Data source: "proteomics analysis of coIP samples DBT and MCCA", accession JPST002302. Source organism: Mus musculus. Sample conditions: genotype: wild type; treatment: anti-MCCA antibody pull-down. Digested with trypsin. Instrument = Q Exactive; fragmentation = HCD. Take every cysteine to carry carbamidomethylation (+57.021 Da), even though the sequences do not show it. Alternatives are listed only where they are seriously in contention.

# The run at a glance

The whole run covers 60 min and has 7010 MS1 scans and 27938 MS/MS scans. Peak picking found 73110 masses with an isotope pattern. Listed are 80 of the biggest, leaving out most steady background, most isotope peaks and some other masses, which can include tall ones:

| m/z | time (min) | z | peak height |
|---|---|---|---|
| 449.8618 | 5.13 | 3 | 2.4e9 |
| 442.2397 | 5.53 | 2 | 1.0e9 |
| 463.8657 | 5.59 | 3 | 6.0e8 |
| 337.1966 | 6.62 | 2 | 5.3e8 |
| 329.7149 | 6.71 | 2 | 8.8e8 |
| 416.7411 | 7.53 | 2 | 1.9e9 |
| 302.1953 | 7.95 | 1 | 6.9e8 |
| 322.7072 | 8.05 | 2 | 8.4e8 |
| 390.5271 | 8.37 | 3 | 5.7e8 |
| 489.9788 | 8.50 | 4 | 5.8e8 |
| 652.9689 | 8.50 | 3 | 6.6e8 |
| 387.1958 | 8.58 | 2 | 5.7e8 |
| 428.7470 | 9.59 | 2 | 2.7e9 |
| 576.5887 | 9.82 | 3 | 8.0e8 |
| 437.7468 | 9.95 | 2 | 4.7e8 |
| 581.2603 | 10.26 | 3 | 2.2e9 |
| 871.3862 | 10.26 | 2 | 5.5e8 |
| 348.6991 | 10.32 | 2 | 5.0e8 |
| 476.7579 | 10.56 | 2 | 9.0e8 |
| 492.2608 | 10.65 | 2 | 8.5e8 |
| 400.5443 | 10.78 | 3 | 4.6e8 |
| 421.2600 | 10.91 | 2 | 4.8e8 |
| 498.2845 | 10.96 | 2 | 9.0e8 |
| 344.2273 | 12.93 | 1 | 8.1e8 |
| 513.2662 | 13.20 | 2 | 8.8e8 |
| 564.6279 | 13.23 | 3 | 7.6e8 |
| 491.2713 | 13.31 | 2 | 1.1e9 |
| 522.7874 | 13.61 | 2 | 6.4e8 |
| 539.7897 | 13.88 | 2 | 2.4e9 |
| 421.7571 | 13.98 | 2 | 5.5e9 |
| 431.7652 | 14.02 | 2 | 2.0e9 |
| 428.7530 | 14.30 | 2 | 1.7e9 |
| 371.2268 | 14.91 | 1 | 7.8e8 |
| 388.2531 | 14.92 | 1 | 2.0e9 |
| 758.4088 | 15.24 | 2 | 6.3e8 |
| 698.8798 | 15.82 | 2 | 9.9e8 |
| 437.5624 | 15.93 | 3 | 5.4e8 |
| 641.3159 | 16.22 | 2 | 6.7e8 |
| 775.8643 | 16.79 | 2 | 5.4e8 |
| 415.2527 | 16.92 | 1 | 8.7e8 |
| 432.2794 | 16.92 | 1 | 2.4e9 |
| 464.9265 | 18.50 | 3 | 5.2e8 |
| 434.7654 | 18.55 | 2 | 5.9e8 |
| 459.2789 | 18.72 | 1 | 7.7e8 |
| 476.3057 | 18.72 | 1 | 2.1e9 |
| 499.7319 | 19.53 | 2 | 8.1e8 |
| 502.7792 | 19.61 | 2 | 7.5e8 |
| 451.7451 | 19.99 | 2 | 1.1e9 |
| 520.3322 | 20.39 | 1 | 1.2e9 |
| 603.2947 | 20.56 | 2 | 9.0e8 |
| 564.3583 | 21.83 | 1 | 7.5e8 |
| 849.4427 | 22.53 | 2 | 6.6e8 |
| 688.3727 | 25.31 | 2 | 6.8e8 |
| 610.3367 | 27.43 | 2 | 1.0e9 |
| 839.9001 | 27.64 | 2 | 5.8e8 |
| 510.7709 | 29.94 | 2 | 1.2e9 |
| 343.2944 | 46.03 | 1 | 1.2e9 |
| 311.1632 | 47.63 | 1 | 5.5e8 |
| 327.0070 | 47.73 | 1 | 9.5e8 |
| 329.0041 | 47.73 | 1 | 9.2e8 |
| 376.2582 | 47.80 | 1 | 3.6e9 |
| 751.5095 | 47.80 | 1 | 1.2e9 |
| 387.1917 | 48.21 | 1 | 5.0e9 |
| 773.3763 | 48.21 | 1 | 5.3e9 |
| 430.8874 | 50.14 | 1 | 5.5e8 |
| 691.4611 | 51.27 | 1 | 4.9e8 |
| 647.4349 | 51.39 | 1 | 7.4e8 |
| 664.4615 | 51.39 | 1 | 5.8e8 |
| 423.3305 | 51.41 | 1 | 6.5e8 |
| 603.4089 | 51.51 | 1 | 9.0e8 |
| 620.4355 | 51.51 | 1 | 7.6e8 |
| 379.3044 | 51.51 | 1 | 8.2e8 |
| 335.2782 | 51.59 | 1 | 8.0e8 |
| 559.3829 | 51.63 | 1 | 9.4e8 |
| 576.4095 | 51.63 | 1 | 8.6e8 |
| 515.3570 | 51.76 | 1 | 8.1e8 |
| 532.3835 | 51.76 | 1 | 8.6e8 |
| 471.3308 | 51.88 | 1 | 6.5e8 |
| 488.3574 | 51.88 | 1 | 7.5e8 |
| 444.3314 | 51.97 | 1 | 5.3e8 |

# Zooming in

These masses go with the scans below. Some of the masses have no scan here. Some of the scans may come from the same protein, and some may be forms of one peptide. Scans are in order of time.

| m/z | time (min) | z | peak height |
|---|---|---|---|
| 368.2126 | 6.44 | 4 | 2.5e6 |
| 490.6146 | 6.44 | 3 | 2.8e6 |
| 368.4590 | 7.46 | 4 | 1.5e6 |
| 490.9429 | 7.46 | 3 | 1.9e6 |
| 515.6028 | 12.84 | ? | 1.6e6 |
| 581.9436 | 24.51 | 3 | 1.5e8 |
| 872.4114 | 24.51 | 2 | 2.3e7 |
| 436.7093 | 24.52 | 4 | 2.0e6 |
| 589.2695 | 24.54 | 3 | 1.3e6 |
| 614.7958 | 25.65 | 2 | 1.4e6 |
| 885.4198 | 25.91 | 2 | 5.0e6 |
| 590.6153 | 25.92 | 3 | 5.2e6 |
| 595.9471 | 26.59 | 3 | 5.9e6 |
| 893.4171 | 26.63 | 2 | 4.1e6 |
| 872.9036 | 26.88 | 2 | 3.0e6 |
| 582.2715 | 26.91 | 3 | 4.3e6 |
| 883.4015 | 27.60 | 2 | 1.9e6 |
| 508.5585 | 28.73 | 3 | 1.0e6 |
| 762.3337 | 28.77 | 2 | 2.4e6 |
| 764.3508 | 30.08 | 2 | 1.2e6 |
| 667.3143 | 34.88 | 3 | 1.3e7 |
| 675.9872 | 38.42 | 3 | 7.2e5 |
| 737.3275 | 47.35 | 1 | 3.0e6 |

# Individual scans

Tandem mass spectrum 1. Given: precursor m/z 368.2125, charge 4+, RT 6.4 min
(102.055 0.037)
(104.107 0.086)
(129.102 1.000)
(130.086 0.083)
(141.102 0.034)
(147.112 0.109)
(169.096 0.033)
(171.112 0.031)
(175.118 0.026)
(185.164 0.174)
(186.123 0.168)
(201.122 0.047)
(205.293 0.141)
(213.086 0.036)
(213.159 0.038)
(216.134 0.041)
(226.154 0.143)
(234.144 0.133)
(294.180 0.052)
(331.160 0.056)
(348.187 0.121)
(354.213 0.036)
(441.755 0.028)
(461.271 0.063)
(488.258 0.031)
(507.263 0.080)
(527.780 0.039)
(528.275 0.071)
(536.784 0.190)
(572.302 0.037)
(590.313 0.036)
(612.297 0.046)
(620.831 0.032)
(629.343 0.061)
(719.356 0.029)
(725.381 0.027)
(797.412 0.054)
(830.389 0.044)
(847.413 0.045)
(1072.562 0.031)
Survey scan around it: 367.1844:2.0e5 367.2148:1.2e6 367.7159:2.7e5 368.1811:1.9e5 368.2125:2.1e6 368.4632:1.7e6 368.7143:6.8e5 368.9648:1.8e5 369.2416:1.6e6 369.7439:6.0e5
Top hit: VLGKPKQEELNSK
Posterior probability: 0.99
Lower-ranked matches: n/a
From: Myosin light chain 3 (Myl3, P09542)
Peak assignments: y1 at 147.112, y2 at 234.144, y3 at 348.187, y4 at 461.271, y5 at 590.313, y6 at 719.356, y7 at 847.413, y8 2+ at 488.258, y9 at 1072.562, y9 2+ at 536.784, y11 2+ at 629.343, b2 at 213.159, b8 3+ at 294.180, y1-H2O at 129.102, y1-NH3 at 130.086, y2-H2O at 216.134, y3-NH3 at 331.160, y5-H2O at 572.302, y7-NH3 at 830.389, y9-H2O 2+ at 527.780, y9-NH3 2+ at 528.275, y11-NH3 2+ at 620.831, a2 at 185.164, internal-LG at 171.112, internal-GK at 186.123, internal-KP at 226.154, internal-PKQ at 354.213, internal-PKQEE at 612.297, internal-PKQEEL at 725.381, imm(E) at 102.055

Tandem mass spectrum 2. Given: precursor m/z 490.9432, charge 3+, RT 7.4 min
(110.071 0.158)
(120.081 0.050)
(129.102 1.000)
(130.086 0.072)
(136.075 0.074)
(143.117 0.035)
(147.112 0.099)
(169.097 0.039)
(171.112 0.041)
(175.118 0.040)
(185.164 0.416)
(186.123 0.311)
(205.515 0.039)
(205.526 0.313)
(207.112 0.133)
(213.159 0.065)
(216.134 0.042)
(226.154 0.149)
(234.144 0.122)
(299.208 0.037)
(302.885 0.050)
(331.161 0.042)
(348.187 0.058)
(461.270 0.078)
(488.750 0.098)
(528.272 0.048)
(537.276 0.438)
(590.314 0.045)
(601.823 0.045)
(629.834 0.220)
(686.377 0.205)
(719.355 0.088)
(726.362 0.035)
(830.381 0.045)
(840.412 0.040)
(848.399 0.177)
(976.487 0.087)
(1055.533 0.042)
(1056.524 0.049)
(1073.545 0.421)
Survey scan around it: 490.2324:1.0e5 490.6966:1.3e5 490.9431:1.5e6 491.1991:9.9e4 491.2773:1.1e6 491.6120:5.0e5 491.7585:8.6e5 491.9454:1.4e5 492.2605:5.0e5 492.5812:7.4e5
Against scan 1, this peptide measures about 0.99 Da heavier. The peaks in common include scan 1's b2, y1, y2, y3, y4, y5 and y6. Moved by the same mass, divided by the ion's charge: scan 1's y7 to 848.399, y8 2+ to 488.750, y9 to 1073.545, y9 2+ to 537.276, y11 2+ to 629.834.
Top hit: VLGKPKQ(deam)EELNSK
Posterior probability: 0.99
Lower-ranked matches: n/a
From: Myosin light chain 3 (Myl3, P09542)
Peak assignments: y1 at 147.112, y2 at 234.144, y3 at 348.187, y4 at 461.270, y5 at 590.314, y6 at 719.355, y7 at 848.399, y8 at 976.487, y8 2+ at 488.750, y9 at 1073.545, y9 2+ at 537.276, y11 2+ at 629.834, y12 2+ at 686.377, b2 at 213.159, y1-H2O at 129.102, y1-NH3 at 130.086, y2-H2O at 216.134, y3-NH3 at 331.161, y7-H2O at 830.381, y9-H2O at 1055.533, y9-NH3 at 1056.524, y9-H2O 2+ at 528.272, a2 at 185.164, internal-LG-CO at 143.117, internal-LG at 171.112, internal-GK at 186.123, internal-KP at 226.154, internal-LGK at 299.208, internal-PKQ(deam)EEL at 726.362

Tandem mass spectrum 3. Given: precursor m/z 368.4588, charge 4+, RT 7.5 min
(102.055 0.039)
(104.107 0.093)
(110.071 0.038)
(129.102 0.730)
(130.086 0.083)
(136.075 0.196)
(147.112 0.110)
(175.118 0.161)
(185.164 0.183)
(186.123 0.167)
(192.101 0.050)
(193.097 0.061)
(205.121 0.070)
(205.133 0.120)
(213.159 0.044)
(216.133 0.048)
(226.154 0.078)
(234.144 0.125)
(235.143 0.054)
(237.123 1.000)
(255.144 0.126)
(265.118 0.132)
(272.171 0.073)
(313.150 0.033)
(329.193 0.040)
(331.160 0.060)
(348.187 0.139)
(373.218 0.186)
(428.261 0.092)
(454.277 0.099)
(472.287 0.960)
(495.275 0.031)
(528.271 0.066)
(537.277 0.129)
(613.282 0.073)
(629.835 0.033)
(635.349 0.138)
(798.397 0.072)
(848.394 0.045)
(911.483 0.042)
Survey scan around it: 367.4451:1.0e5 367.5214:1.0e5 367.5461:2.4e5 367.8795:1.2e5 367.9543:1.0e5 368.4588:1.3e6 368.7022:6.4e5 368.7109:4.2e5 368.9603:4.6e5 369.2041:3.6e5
Same neutral mass as scan 2, at another charge and at about the same time. Shared peaks include that scan's b2, y1, y2, y3, y7, y9 2+ and y11 2+.
Top hit: VLGKPKQ(deam)EELNSK
Posterior probability: 0.90
Lower-ranked matches: n/a
From: Myosin light chain 3 (Myl3, P09542)
Peak assignments: y1 at 147.112, y2 at 234.144, y3 at 348.187, y7 at 848.394, y9 2+ at 537.277, y11 2+ at 629.835, b2 at 213.159, y1-H2O at 129.102, y1-NH3 at 130.086, y2-H2O at 216.133, y3-NH3 at 331.160, y9-H2O 2+ at 528.271, a2 at 185.164, imm(E) at 102.055

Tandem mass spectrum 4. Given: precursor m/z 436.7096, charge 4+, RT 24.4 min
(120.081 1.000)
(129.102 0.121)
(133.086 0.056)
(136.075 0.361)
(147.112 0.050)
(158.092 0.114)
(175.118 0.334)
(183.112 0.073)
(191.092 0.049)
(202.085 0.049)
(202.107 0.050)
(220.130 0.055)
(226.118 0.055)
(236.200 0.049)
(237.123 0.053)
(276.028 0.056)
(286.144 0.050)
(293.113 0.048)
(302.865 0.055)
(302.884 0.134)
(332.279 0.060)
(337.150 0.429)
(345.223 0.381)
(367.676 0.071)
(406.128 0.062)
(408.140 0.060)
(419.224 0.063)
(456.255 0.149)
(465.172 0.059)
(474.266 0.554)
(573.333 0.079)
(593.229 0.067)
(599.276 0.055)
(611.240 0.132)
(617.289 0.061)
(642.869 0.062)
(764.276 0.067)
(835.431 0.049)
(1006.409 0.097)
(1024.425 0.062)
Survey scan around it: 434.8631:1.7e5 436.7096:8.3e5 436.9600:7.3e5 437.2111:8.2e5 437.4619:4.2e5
Top hit: NKDTGTYEDFVEGLR
Posterior probability: 0.98
Lower-ranked matches: n/a
From: Myosin light chain 3 (Myl3, P09542)
Peak assignments: y1 at 175.118, y3 at 345.223, y4 at 474.266, y5 at 573.333, y7 at 835.431, b6 at 617.289, b9 at 1024.425, y1-NH3 at 158.092, y4-H2O at 456.255, b2-NH3 at 226.118, b6-H2O at 599.276, b9-H2O at 1006.409, internal-YE at 293.113, internal-YED at 408.140, imm(F) at 120.081, imm(Y) at 136.075

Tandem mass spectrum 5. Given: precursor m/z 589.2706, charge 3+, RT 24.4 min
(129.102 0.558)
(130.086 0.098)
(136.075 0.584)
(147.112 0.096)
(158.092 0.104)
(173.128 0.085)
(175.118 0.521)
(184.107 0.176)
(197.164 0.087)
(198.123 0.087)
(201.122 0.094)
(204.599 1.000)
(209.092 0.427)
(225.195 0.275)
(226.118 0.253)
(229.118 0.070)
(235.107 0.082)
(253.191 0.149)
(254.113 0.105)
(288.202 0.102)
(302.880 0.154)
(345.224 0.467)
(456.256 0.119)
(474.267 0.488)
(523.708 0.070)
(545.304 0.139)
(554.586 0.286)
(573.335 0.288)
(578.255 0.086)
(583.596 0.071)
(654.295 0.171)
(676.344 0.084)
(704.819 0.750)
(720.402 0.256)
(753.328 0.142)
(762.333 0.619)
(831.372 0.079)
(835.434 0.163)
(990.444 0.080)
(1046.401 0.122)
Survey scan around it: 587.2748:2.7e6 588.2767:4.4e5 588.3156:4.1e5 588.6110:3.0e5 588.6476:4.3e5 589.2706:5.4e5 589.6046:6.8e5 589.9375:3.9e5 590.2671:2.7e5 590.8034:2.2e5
Compared with scan 4, the neutral mass is about 21.98 Da heavier. Shared peaks include that scan's y1, y3, y4, y5 and y7. Shifted by that mass: scan 4's b9 to 1046.401.
Top hit: NKDTGTYEDFVEGLR plus a sodium ion in place of a proton (+21.982 Da), site not determined
Posterior probability: 0.90
Lower-ranked matches: n/a
From: Myosin light chain 3 (Myl3, P09542)
Peak assignments: y1 at 175.118, y2 at 288.202, y3 at 345.224, y4 at 474.267, y5 at 573.335, y6 at 720.402, y7 at 835.434, y11 2+ at 654.295, y12 2+ at 704.819, y13 2+ at 762.333, b9 at 1046.401, b9 2+ at 523.708, y1-NH3 at 158.092, y4-H2O at 456.256, y13-H2O 2+ at 753.328, b2-NH3 at 226.118, precursor-NH3 3+ at 583.596, internal-VE-CO at 201.122, internal-VE at 229.118, imm(Y) at 136.075

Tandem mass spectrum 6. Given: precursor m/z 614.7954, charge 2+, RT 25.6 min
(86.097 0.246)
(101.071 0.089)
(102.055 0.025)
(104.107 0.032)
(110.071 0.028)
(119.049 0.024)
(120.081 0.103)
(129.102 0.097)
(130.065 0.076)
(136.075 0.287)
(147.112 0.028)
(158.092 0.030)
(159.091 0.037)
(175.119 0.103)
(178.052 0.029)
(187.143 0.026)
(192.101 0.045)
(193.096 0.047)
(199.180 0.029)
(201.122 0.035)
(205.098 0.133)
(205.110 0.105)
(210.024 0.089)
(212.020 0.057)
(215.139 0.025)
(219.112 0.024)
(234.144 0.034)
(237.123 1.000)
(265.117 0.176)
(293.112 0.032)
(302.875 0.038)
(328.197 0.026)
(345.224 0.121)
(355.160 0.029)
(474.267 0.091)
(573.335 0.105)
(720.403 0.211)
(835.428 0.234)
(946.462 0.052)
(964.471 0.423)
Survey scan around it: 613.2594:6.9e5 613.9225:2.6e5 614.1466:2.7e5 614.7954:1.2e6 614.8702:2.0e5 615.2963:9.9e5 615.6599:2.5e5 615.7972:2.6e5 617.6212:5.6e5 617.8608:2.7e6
Against scan 4, the neutral mass is about 515.23 Da lighter. The peaks in common include scan 4's y1, y3, y4, y5 and y7.
Top hit: TYEDFVEGLR
Posterior probability: 0.99
Lower-ranked matches: n/a
From: Myosin light chain 3 (Myl3, P09542) (or a close relative)
Peak assignments: y1 at 175.119, y3 at 345.224, y4 at 474.267, y5 at 573.335, y6 at 720.403, y7 at 835.428, y8 at 964.471, b2 at 265.117, y1-NH3 at 158.092, y3-NH3 at 328.197, y8-H2O at 946.462, a2 at 237.123, internal-YE at 293.112, imm(L/I) at 86.097, imm(E) at 102.055, imm(F) at 120.081, imm(Y) at 136.075

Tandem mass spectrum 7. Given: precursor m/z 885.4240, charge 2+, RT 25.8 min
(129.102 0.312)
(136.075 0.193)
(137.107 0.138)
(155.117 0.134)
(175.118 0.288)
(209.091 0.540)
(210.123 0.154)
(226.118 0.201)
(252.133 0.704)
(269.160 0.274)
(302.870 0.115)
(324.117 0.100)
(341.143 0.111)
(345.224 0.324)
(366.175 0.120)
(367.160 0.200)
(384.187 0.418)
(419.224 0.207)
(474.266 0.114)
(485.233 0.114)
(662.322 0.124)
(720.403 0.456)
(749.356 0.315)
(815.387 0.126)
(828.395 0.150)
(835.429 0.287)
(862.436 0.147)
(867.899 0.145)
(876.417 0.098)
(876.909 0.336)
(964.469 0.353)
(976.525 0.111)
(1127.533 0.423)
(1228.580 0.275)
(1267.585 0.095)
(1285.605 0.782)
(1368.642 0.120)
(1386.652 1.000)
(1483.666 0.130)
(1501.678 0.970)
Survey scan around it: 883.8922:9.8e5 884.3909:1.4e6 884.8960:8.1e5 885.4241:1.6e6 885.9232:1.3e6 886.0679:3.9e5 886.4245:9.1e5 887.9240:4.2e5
Relative to scan 4, this peptide measures about 26.02 Da heavier. Shared peaks include that scan's y1, y3, y4 and y7.
Top hit: (+26)-NKDTGTYEDFVEGLR
Posterior probability: 0.85
Lower-ranked matches: n/a
From: Myosin light chain 3 (Myl3, P09542)
Peak assignments: y1 at 175.118, y3 at 345.224, y4 at 474.266, y6 at 720.403, y7 at 835.429, y8 at 964.469, y9 at 1127.533, y10 at 1228.580, y11 at 1285.605, y12 at 1386.652, y13 at 1501.678, y14 2+ at 815.387, b2 at 269.160, b3 at 384.187, b4 at 485.233, y11-H2O at 1267.585, y12-H2O at 1368.642, y13-H2O at 1483.666, b2-NH3 at 252.133, b3-H2O at 366.175, b3-NH3 at 367.160, precursor-H2O 2+ at 876.417, precursor-NH3 2+ at 876.909, imm(Y) at 136.075

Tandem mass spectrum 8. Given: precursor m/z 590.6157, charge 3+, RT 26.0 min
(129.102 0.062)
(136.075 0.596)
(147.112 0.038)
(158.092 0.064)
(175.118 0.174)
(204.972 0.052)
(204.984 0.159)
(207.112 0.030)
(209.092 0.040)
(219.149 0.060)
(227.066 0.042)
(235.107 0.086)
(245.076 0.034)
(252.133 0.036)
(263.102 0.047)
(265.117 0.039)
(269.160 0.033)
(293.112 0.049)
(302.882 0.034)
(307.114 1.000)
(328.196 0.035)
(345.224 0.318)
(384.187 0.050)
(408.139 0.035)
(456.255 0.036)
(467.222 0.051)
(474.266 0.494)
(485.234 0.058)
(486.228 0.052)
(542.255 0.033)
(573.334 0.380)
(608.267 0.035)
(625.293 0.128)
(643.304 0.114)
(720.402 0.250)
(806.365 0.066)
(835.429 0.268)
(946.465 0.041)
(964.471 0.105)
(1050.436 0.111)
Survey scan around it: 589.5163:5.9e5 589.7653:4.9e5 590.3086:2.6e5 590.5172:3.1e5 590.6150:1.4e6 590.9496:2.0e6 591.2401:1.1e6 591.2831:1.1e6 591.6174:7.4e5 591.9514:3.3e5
The same neutral mass as scan 7, at another charge and at about the same time. Shared peaks include that scan's b3, b4, y1, y3, y4, y6, y7 and y8.
Top hit: (+26)-NKDTGTYEDFVEGLR
Posterior probability: 0.90
Lower-ranked matches: n/a
From: Myosin light chain 3 (Myl3, P09542)
Peak assignments: y1 at 175.118, y3 at 345.224, y4 at 474.266, y5 at 573.334, y6 at 720.402, y7 at 835.429, y8 at 964.471, b2 at 269.160, b3 at 384.187, b4 at 485.234, b5 at 542.255, b6 at 643.304, b7 at 806.365, b9 at 1050.436, y1-NH3 at 158.092, y3-NH3 at 328.196, y4-H2O at 456.255, y8-H2O at 946.465, b2-NH3 at 252.133, b4-H2O at 467.222, b6-H2O at 625.293, internal-ED-H2O at 227.066, internal-DF-CO at 235.107, internal-ED at 245.076, internal-DF at 263.102, internal-TY at 265.117, internal-YE at 293.112, internal-YED at 408.139, imm(Y) at 136.075

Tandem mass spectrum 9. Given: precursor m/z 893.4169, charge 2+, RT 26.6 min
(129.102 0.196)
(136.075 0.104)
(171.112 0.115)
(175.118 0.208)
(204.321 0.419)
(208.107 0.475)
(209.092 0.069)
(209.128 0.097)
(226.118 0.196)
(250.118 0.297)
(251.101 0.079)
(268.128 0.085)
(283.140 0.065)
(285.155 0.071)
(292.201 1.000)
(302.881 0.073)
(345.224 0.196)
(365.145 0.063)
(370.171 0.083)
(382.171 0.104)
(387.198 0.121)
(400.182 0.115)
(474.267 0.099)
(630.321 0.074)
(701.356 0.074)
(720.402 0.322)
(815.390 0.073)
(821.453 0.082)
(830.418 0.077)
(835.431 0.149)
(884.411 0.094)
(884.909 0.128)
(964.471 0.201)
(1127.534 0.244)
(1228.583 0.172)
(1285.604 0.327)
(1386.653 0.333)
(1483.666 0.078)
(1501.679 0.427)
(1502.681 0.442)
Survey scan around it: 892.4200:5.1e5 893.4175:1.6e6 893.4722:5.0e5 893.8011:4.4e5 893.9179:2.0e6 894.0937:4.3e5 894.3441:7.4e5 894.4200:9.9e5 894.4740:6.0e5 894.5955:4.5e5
Relative to scan 4, the neutral mass is about 42.01 Da heavier. The peaks in common include scan 4's y1, y3, y4 and y7.
Top hit: (ac)-NKDTGTYEDFVEGLR
Posterior probability: 0.85
Lower-ranked matches: n/a
From: Myosin light chain 3 (Myl3, P09542)
Peak assignments: y1 at 175.118, y3 at 345.224, y4 at 474.267, y6 at 720.402, y7 at 835.431, y8 at 964.471, y9 at 1127.534, y10 at 1228.583, y11 at 1285.604, y12 at 1386.653, y13 at 1501.679, y14 2+ at 815.390, b2 at 285.155, b3 at 400.182, y13-H2O at 1483.666, b2-NH3 at 268.128, b3-H2O at 382.171, precursor-H2O 2+ at 884.411, precursor-NH3 2+ at 884.909, internal-GL at 171.112, imm(Y) at 136.075, y13 isotope at 1502.681

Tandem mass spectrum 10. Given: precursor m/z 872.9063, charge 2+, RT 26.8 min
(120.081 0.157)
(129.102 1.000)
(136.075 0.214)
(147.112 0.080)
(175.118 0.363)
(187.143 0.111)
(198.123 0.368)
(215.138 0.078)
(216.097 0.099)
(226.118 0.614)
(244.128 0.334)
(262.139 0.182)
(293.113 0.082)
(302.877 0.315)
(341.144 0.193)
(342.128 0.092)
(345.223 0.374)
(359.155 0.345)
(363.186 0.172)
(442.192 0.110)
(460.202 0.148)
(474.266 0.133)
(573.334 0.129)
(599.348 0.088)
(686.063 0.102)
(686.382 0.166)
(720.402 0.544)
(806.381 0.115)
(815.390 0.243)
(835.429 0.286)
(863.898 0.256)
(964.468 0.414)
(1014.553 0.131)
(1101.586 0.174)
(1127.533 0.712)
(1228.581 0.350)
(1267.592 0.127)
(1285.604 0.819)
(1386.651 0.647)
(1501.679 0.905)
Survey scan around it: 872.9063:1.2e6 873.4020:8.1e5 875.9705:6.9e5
Against scan 4, this peptide measures about 0.99 Da heavier. Shared peaks include scan 4's y1, y3, y4, y5 and y7.
Top hit: N(deam)KDTGTYEDFVEGLR
Posterior probability: 0.98
Lower-ranked matches: n/a
From: Myosin light chain 3 (Myl3, P09542)
Peak assignments: y1 at 175.118, y3 at 345.223, y4 at 474.266, y5 at 573.334, y6 at 720.402, y7 at 835.429, y8 at 964.468, y9 at 1127.533, y10 at 1228.581, y11 at 1285.604, y12 at 1386.651, y13 at 1501.679, y14 2+ at 815.390, b2 at 244.128, b3 at 359.155, b4 at 460.202, y11-H2O at 1267.592, y14-H2O 2+ at 806.381, b2-H2O at 226.118, b3-H2O at 341.144, b3-NH3 at 342.128, b4-H2O at 442.192, precursor-H2O 2+ at 863.898, internal-YE at 293.113, imm(F) at 120.081, imm(Y) at 136.075

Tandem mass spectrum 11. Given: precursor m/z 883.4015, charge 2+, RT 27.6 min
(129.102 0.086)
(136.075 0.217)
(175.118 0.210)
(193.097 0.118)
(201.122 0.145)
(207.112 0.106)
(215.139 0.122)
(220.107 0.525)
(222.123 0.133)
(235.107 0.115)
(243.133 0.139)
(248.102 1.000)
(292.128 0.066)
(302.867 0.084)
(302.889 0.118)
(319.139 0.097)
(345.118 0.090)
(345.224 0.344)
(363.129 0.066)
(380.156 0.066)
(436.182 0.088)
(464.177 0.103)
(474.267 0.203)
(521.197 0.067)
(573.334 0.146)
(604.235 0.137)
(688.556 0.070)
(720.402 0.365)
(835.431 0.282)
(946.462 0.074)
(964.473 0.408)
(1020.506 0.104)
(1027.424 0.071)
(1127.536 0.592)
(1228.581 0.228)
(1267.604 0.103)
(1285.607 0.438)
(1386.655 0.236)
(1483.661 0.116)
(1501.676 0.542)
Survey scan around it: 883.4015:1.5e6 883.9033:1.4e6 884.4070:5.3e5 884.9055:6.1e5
The same neutral mass as scan 5, in a different charge state, but 3 min later. A modification may sit on another residue here, which would move the fragments between the two sites. Shared peaks include scan 5's y1, y3, y4, y5, y6 and y7.
Top hit: NKDTGTYEDFVEGLR with a sodium ion in place of a proton (+21.982 Da) (unlocalised)
Posterior probability: 0.90
Lower-ranked matches: n/a
From: Myosin light chain 3 (Myl3, P09542)
Peak assignments: y1 at 175.118, y3 at 345.224, y4 at 474.267, y5 at 573.334, y6 at 720.402, y7 at 835.431, y8 at 964.473, y9 at 1127.536, y10 at 1228.581, y11 at 1285.607, y12 at 1386.655, b3 at 380.156, y8-H2O at 946.462, y11-H2O at 1267.604, b3-NH3 at 363.129, b4-NH3 at 464.177, b5-NH3 at 521.197, imm(Y) at 136.075

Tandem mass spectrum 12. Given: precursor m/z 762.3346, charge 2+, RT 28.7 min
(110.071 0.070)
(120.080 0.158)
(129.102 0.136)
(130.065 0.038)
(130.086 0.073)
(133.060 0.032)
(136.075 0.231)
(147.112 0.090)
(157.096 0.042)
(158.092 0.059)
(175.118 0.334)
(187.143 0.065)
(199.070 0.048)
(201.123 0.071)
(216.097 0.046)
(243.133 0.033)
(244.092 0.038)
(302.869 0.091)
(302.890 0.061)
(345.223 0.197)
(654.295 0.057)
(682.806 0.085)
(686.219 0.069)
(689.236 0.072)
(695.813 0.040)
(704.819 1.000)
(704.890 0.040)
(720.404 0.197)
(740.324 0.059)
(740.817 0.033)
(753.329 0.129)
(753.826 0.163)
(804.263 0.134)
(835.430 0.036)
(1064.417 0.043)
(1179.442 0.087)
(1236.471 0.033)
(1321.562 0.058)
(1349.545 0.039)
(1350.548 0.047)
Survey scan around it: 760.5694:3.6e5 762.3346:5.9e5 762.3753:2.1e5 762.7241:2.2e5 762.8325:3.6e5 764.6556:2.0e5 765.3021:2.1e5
Against scan 11, this peptide measures about 242.13 Da lighter. Shared peaks include that scan's y1, y3, y6 and y7.
Top hit: DTGTYEDFVEGLR with a sodium ion in place of a proton (+21.982 Da); the site is not settled
Posterior probability: 0.90
Lower-ranked matches: n/a
From: Myosin light chain 3 (Myl3, P09542)
Peak assignments: y1 at 175.118, y3 at 345.223, y6 at 720.404, y7 at 835.430, y11 2+ at 654.295, y12 2+ at 704.819, b6 at 689.236, b7 at 804.263, b10 at 1179.442, b11 at 1236.471, b12 at 1349.545, y1-NH3 at 158.092, y12-H2O 2+ at 695.813, b2-H2O at 199.070, precursor-H2O 2+ at 753.329, precursor-NH3 2+ at 753.826, imm(F) at 120.080, imm(Y) at 136.075, b12 isotope at 1350.548

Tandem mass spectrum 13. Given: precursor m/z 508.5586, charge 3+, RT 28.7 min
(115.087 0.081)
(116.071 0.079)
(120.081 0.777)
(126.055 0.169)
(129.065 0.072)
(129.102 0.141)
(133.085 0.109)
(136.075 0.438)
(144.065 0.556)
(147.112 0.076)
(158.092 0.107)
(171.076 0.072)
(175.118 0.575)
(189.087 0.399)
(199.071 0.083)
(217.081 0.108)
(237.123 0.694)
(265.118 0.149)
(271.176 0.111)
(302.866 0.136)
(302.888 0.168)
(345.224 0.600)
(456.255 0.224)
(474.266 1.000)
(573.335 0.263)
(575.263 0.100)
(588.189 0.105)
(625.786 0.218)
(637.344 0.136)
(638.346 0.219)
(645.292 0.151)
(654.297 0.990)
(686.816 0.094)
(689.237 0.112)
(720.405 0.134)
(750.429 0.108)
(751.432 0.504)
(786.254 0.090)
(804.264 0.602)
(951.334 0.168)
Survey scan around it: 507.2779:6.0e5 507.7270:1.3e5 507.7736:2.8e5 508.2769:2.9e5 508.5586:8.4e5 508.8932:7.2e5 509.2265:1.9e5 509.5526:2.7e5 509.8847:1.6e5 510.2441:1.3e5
Same neutral mass as scan 12, at another charge and at about the same time. Recurring here: that scan's b6, b7, y1, y3, y6 and y11 2+.
Top hit: DTGTYEDFVEGLR and a sodium ion in place of a proton (+21.982 Da), position not fixed by the fragments
Posterior probability: 0.90
Lower-ranked matches: n/a
From: Myosin light chain 3 (Myl3, P09542)
Peak assignments: y1 at 175.118, y3 at 345.224, y4 at 474.266, y5 at 573.335, y6 at 720.405, y9 2+ at 575.263, y10 2+ at 625.786, y11 2+ at 654.297, b2 at 217.081, b6 at 689.237, b7 at 804.264, b8 at 951.334, y1-NH3 at 158.092, y2-NH3 at 271.176, y4-H2O at 456.255, y11-H2O 2+ at 645.292, b2-H2O at 199.071, b7-H2O at 786.254, a2 at 189.087, internal-TY-CO at 237.123, internal-TY at 265.118, imm(F) at 120.081, imm(Y) at 136.075

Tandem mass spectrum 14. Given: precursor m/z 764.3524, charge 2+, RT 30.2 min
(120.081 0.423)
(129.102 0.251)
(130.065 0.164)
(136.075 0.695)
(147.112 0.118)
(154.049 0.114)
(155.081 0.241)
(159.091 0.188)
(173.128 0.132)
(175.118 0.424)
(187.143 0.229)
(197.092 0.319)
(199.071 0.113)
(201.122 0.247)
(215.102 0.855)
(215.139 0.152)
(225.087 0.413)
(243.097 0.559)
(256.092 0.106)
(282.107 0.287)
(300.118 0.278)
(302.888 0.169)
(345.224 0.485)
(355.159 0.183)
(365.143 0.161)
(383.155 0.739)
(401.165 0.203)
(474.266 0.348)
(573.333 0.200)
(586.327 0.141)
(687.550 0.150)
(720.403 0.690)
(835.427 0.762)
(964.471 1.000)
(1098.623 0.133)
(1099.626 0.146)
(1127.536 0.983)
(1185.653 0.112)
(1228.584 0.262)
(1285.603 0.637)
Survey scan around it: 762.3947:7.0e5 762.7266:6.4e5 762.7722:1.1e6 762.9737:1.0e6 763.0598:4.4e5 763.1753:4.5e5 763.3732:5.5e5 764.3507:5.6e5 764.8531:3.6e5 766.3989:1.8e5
Relative to scan 8, the neutral mass is about 242.14 Da lighter. The peaks in common include that scan's y1, y3, y4, y5, y6, y7 and y8. Shifted by that mass: that scan's b4 to 243.097 (b2 here), b5 to 300.118 (b3 here), b6 to 401.165 (b4 here).
Top hit: (+26)-DTGTYEDFVEGLR
Posterior probability: 0.85
Lower-ranked matches: n/a
From: Myosin light chain 3 (Myl3, P09542)
Peak assignments: y1 at 175.118, y3 at 345.224, y4 at 474.266, y5 at 573.333, y6 at 720.403, y7 at 835.427, y8 at 964.471, y9 at 1127.536, y10 at 1228.584, y11 at 1285.603, b2 at 243.097, b3 at 300.118, b4 at 401.165, b2-H2O at 225.087, b3-H2O at 282.107, b4-H2O at 383.155, a2 at 215.102, imm(F) at 120.081, imm(Y) at 136.075

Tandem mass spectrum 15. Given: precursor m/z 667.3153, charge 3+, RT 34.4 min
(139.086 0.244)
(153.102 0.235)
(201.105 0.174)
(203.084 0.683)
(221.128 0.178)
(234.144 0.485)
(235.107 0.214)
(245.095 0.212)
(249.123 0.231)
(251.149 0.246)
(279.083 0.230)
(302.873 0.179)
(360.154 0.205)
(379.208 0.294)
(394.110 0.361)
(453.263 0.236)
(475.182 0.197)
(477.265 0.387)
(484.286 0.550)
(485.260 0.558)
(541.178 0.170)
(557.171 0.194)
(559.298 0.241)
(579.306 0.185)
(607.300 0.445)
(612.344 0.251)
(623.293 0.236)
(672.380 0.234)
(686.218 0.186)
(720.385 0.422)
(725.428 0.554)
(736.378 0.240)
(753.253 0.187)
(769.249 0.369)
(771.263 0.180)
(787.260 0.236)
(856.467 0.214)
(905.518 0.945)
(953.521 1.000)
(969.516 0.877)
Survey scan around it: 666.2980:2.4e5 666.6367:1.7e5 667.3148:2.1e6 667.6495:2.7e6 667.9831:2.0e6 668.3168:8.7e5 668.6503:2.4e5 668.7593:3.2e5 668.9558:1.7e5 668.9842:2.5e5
Top hit: M(ox)MDFETFLPM(ox)LQHISK
Posterior probability: 0.70
Lower-ranked matches: MM(ox)DFETFLPM(ox)LQHISK (0.15); M(ox)M(ox)DFETFLPMLQHISK (0.10)
The doubt is over which residue is modified.
From: Myosin light chain 3 (Myl3, P09542)
Peak assignments (top candidate): y2 at 234.144, y4 at 484.286, y5 at 612.344, y6 at 725.428, y8 at 969.516, y8 2+ at 485.260, b2 at 279.083, b3 at 394.110, b4 at 541.178, b6 at 771.263, y8-CH4SO at 905.518, y8-CH4SO 2+ at 453.263, b6-H2O at 753.253, internal-LQH at 379.208, internal-PM(ox)LQH at 623.293, internal-PM(ox)LQHI at 736.378

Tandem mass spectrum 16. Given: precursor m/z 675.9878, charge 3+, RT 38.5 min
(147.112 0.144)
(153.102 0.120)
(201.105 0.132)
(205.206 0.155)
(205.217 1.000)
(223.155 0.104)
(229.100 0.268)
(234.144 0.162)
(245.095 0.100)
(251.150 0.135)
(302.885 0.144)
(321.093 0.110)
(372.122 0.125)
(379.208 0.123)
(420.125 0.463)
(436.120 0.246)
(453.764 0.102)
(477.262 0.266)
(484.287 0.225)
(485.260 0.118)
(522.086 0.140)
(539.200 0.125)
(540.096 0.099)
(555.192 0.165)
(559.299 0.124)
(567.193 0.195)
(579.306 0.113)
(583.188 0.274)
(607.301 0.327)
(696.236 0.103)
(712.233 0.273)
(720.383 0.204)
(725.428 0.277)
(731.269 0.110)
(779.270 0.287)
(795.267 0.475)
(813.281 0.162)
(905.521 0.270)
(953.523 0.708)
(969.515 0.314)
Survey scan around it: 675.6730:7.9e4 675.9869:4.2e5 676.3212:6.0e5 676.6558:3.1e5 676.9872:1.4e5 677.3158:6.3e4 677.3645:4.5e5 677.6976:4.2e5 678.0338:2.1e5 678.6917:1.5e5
Top hit: (ac)-M(ox)MDFETFLPMLQHISK
Posterior probability: 0.55
Lower-ranked matches: (ac)-MM(ox)DFETFLPMLQHISK (0.30)
The doubt is over which residue is modified.
From: Myosin light chain 3 (Myl3, P09542)
Peak assignments (top candidate): y1 at 147.112, y2 at 234.144, y4 at 484.287, y6 at 725.428, y8 at 953.523, y8 2+ at 477.262, b2 at 321.093, b3 at 436.120, b4 at 583.188, b5 at 712.233, b6 at 813.281, b3-CH4SO at 372.122, b6-H2O at 795.267, a4 at 555.192, internal-LQH at 379.208, internal-PMLQH at 607.301, internal-PMLQHI at 720.383

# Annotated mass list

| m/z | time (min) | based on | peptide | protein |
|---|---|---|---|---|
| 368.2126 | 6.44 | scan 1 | VLGKPKQEELNSK | Myl3 |
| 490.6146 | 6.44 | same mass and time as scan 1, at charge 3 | VLGKPKQEELNSK | Myl3 |
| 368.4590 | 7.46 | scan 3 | VLGKPKQ(deam)EELNSK | Myl3 |
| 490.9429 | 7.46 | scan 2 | VLGKPKQ(deam)EELNSK | Myl3 |
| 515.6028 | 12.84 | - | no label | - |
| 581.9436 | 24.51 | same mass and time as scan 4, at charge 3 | NKDTGTYEDFVEGLR | Myl3 |
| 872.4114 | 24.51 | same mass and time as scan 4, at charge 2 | NKDTGTYEDFVEGLR | Myl3 |
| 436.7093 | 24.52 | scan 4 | NKDTGTYEDFVEGLR | Myl3 |
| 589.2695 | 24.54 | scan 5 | NKDTGTYEDFVEGLR and a sodium ion in place of a proton (+21.982 Da), position not fixed by the fragments | Myl3 |
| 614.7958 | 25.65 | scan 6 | TYEDFVEGLR | Myl3 (or a close relative) |
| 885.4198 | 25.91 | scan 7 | (+26)-NKDTGTYEDFVEGLR | Myl3 |
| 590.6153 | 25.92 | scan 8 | (+26)-NKDTGTYEDFVEGLR | Myl3 |
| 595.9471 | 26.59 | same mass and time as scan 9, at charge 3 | (ac)-NKDTGTYEDFVEGLR | Myl3 |
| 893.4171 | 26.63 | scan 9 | (ac)-NKDTGTYEDFVEGLR | Myl3 |
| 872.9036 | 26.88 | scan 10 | N(deam)KDTGTYEDFVEGLR | Myl3 |
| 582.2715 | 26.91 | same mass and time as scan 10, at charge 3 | N(deam)KDTGTYEDFVEGLR | Myl3 |
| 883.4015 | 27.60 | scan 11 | NKDTGTYEDFVEGLR, carrying a sodium ion in place of a proton (+21.982 Da) at an undetermined site | Myl3 |
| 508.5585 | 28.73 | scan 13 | DTGTYEDFVEGLR and a sodium ion in place of a proton (+21.982 Da), position not fixed by the fragments | Myl3 |
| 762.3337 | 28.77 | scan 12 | DTGTYEDFVEGLR + a sodium ion in place of a proton (+21.982 Da) (site open) | Myl3 |
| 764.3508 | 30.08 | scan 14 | (+26)-DTGTYEDFVEGLR | Myl3 |
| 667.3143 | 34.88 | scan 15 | M(ox)MDFETFLPM(ox)LQHISK (site uncertain) | Myl3 |
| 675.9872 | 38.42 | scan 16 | (ac)-M(ox)MDFETFLPMLQHISK (site uncertain) | Myl3 |
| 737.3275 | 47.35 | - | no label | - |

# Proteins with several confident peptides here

- Scans 1, 2, 3, 4, 5, 6, 7, 8, 9, 10, 11, 12, 13, 14, 15 and 16: 5 peptides of Myosin light chain 3 (Myl3, P09542). These scans cover residues 104-147 of its 204 residues. 1 of the peptides could also come from a close relative.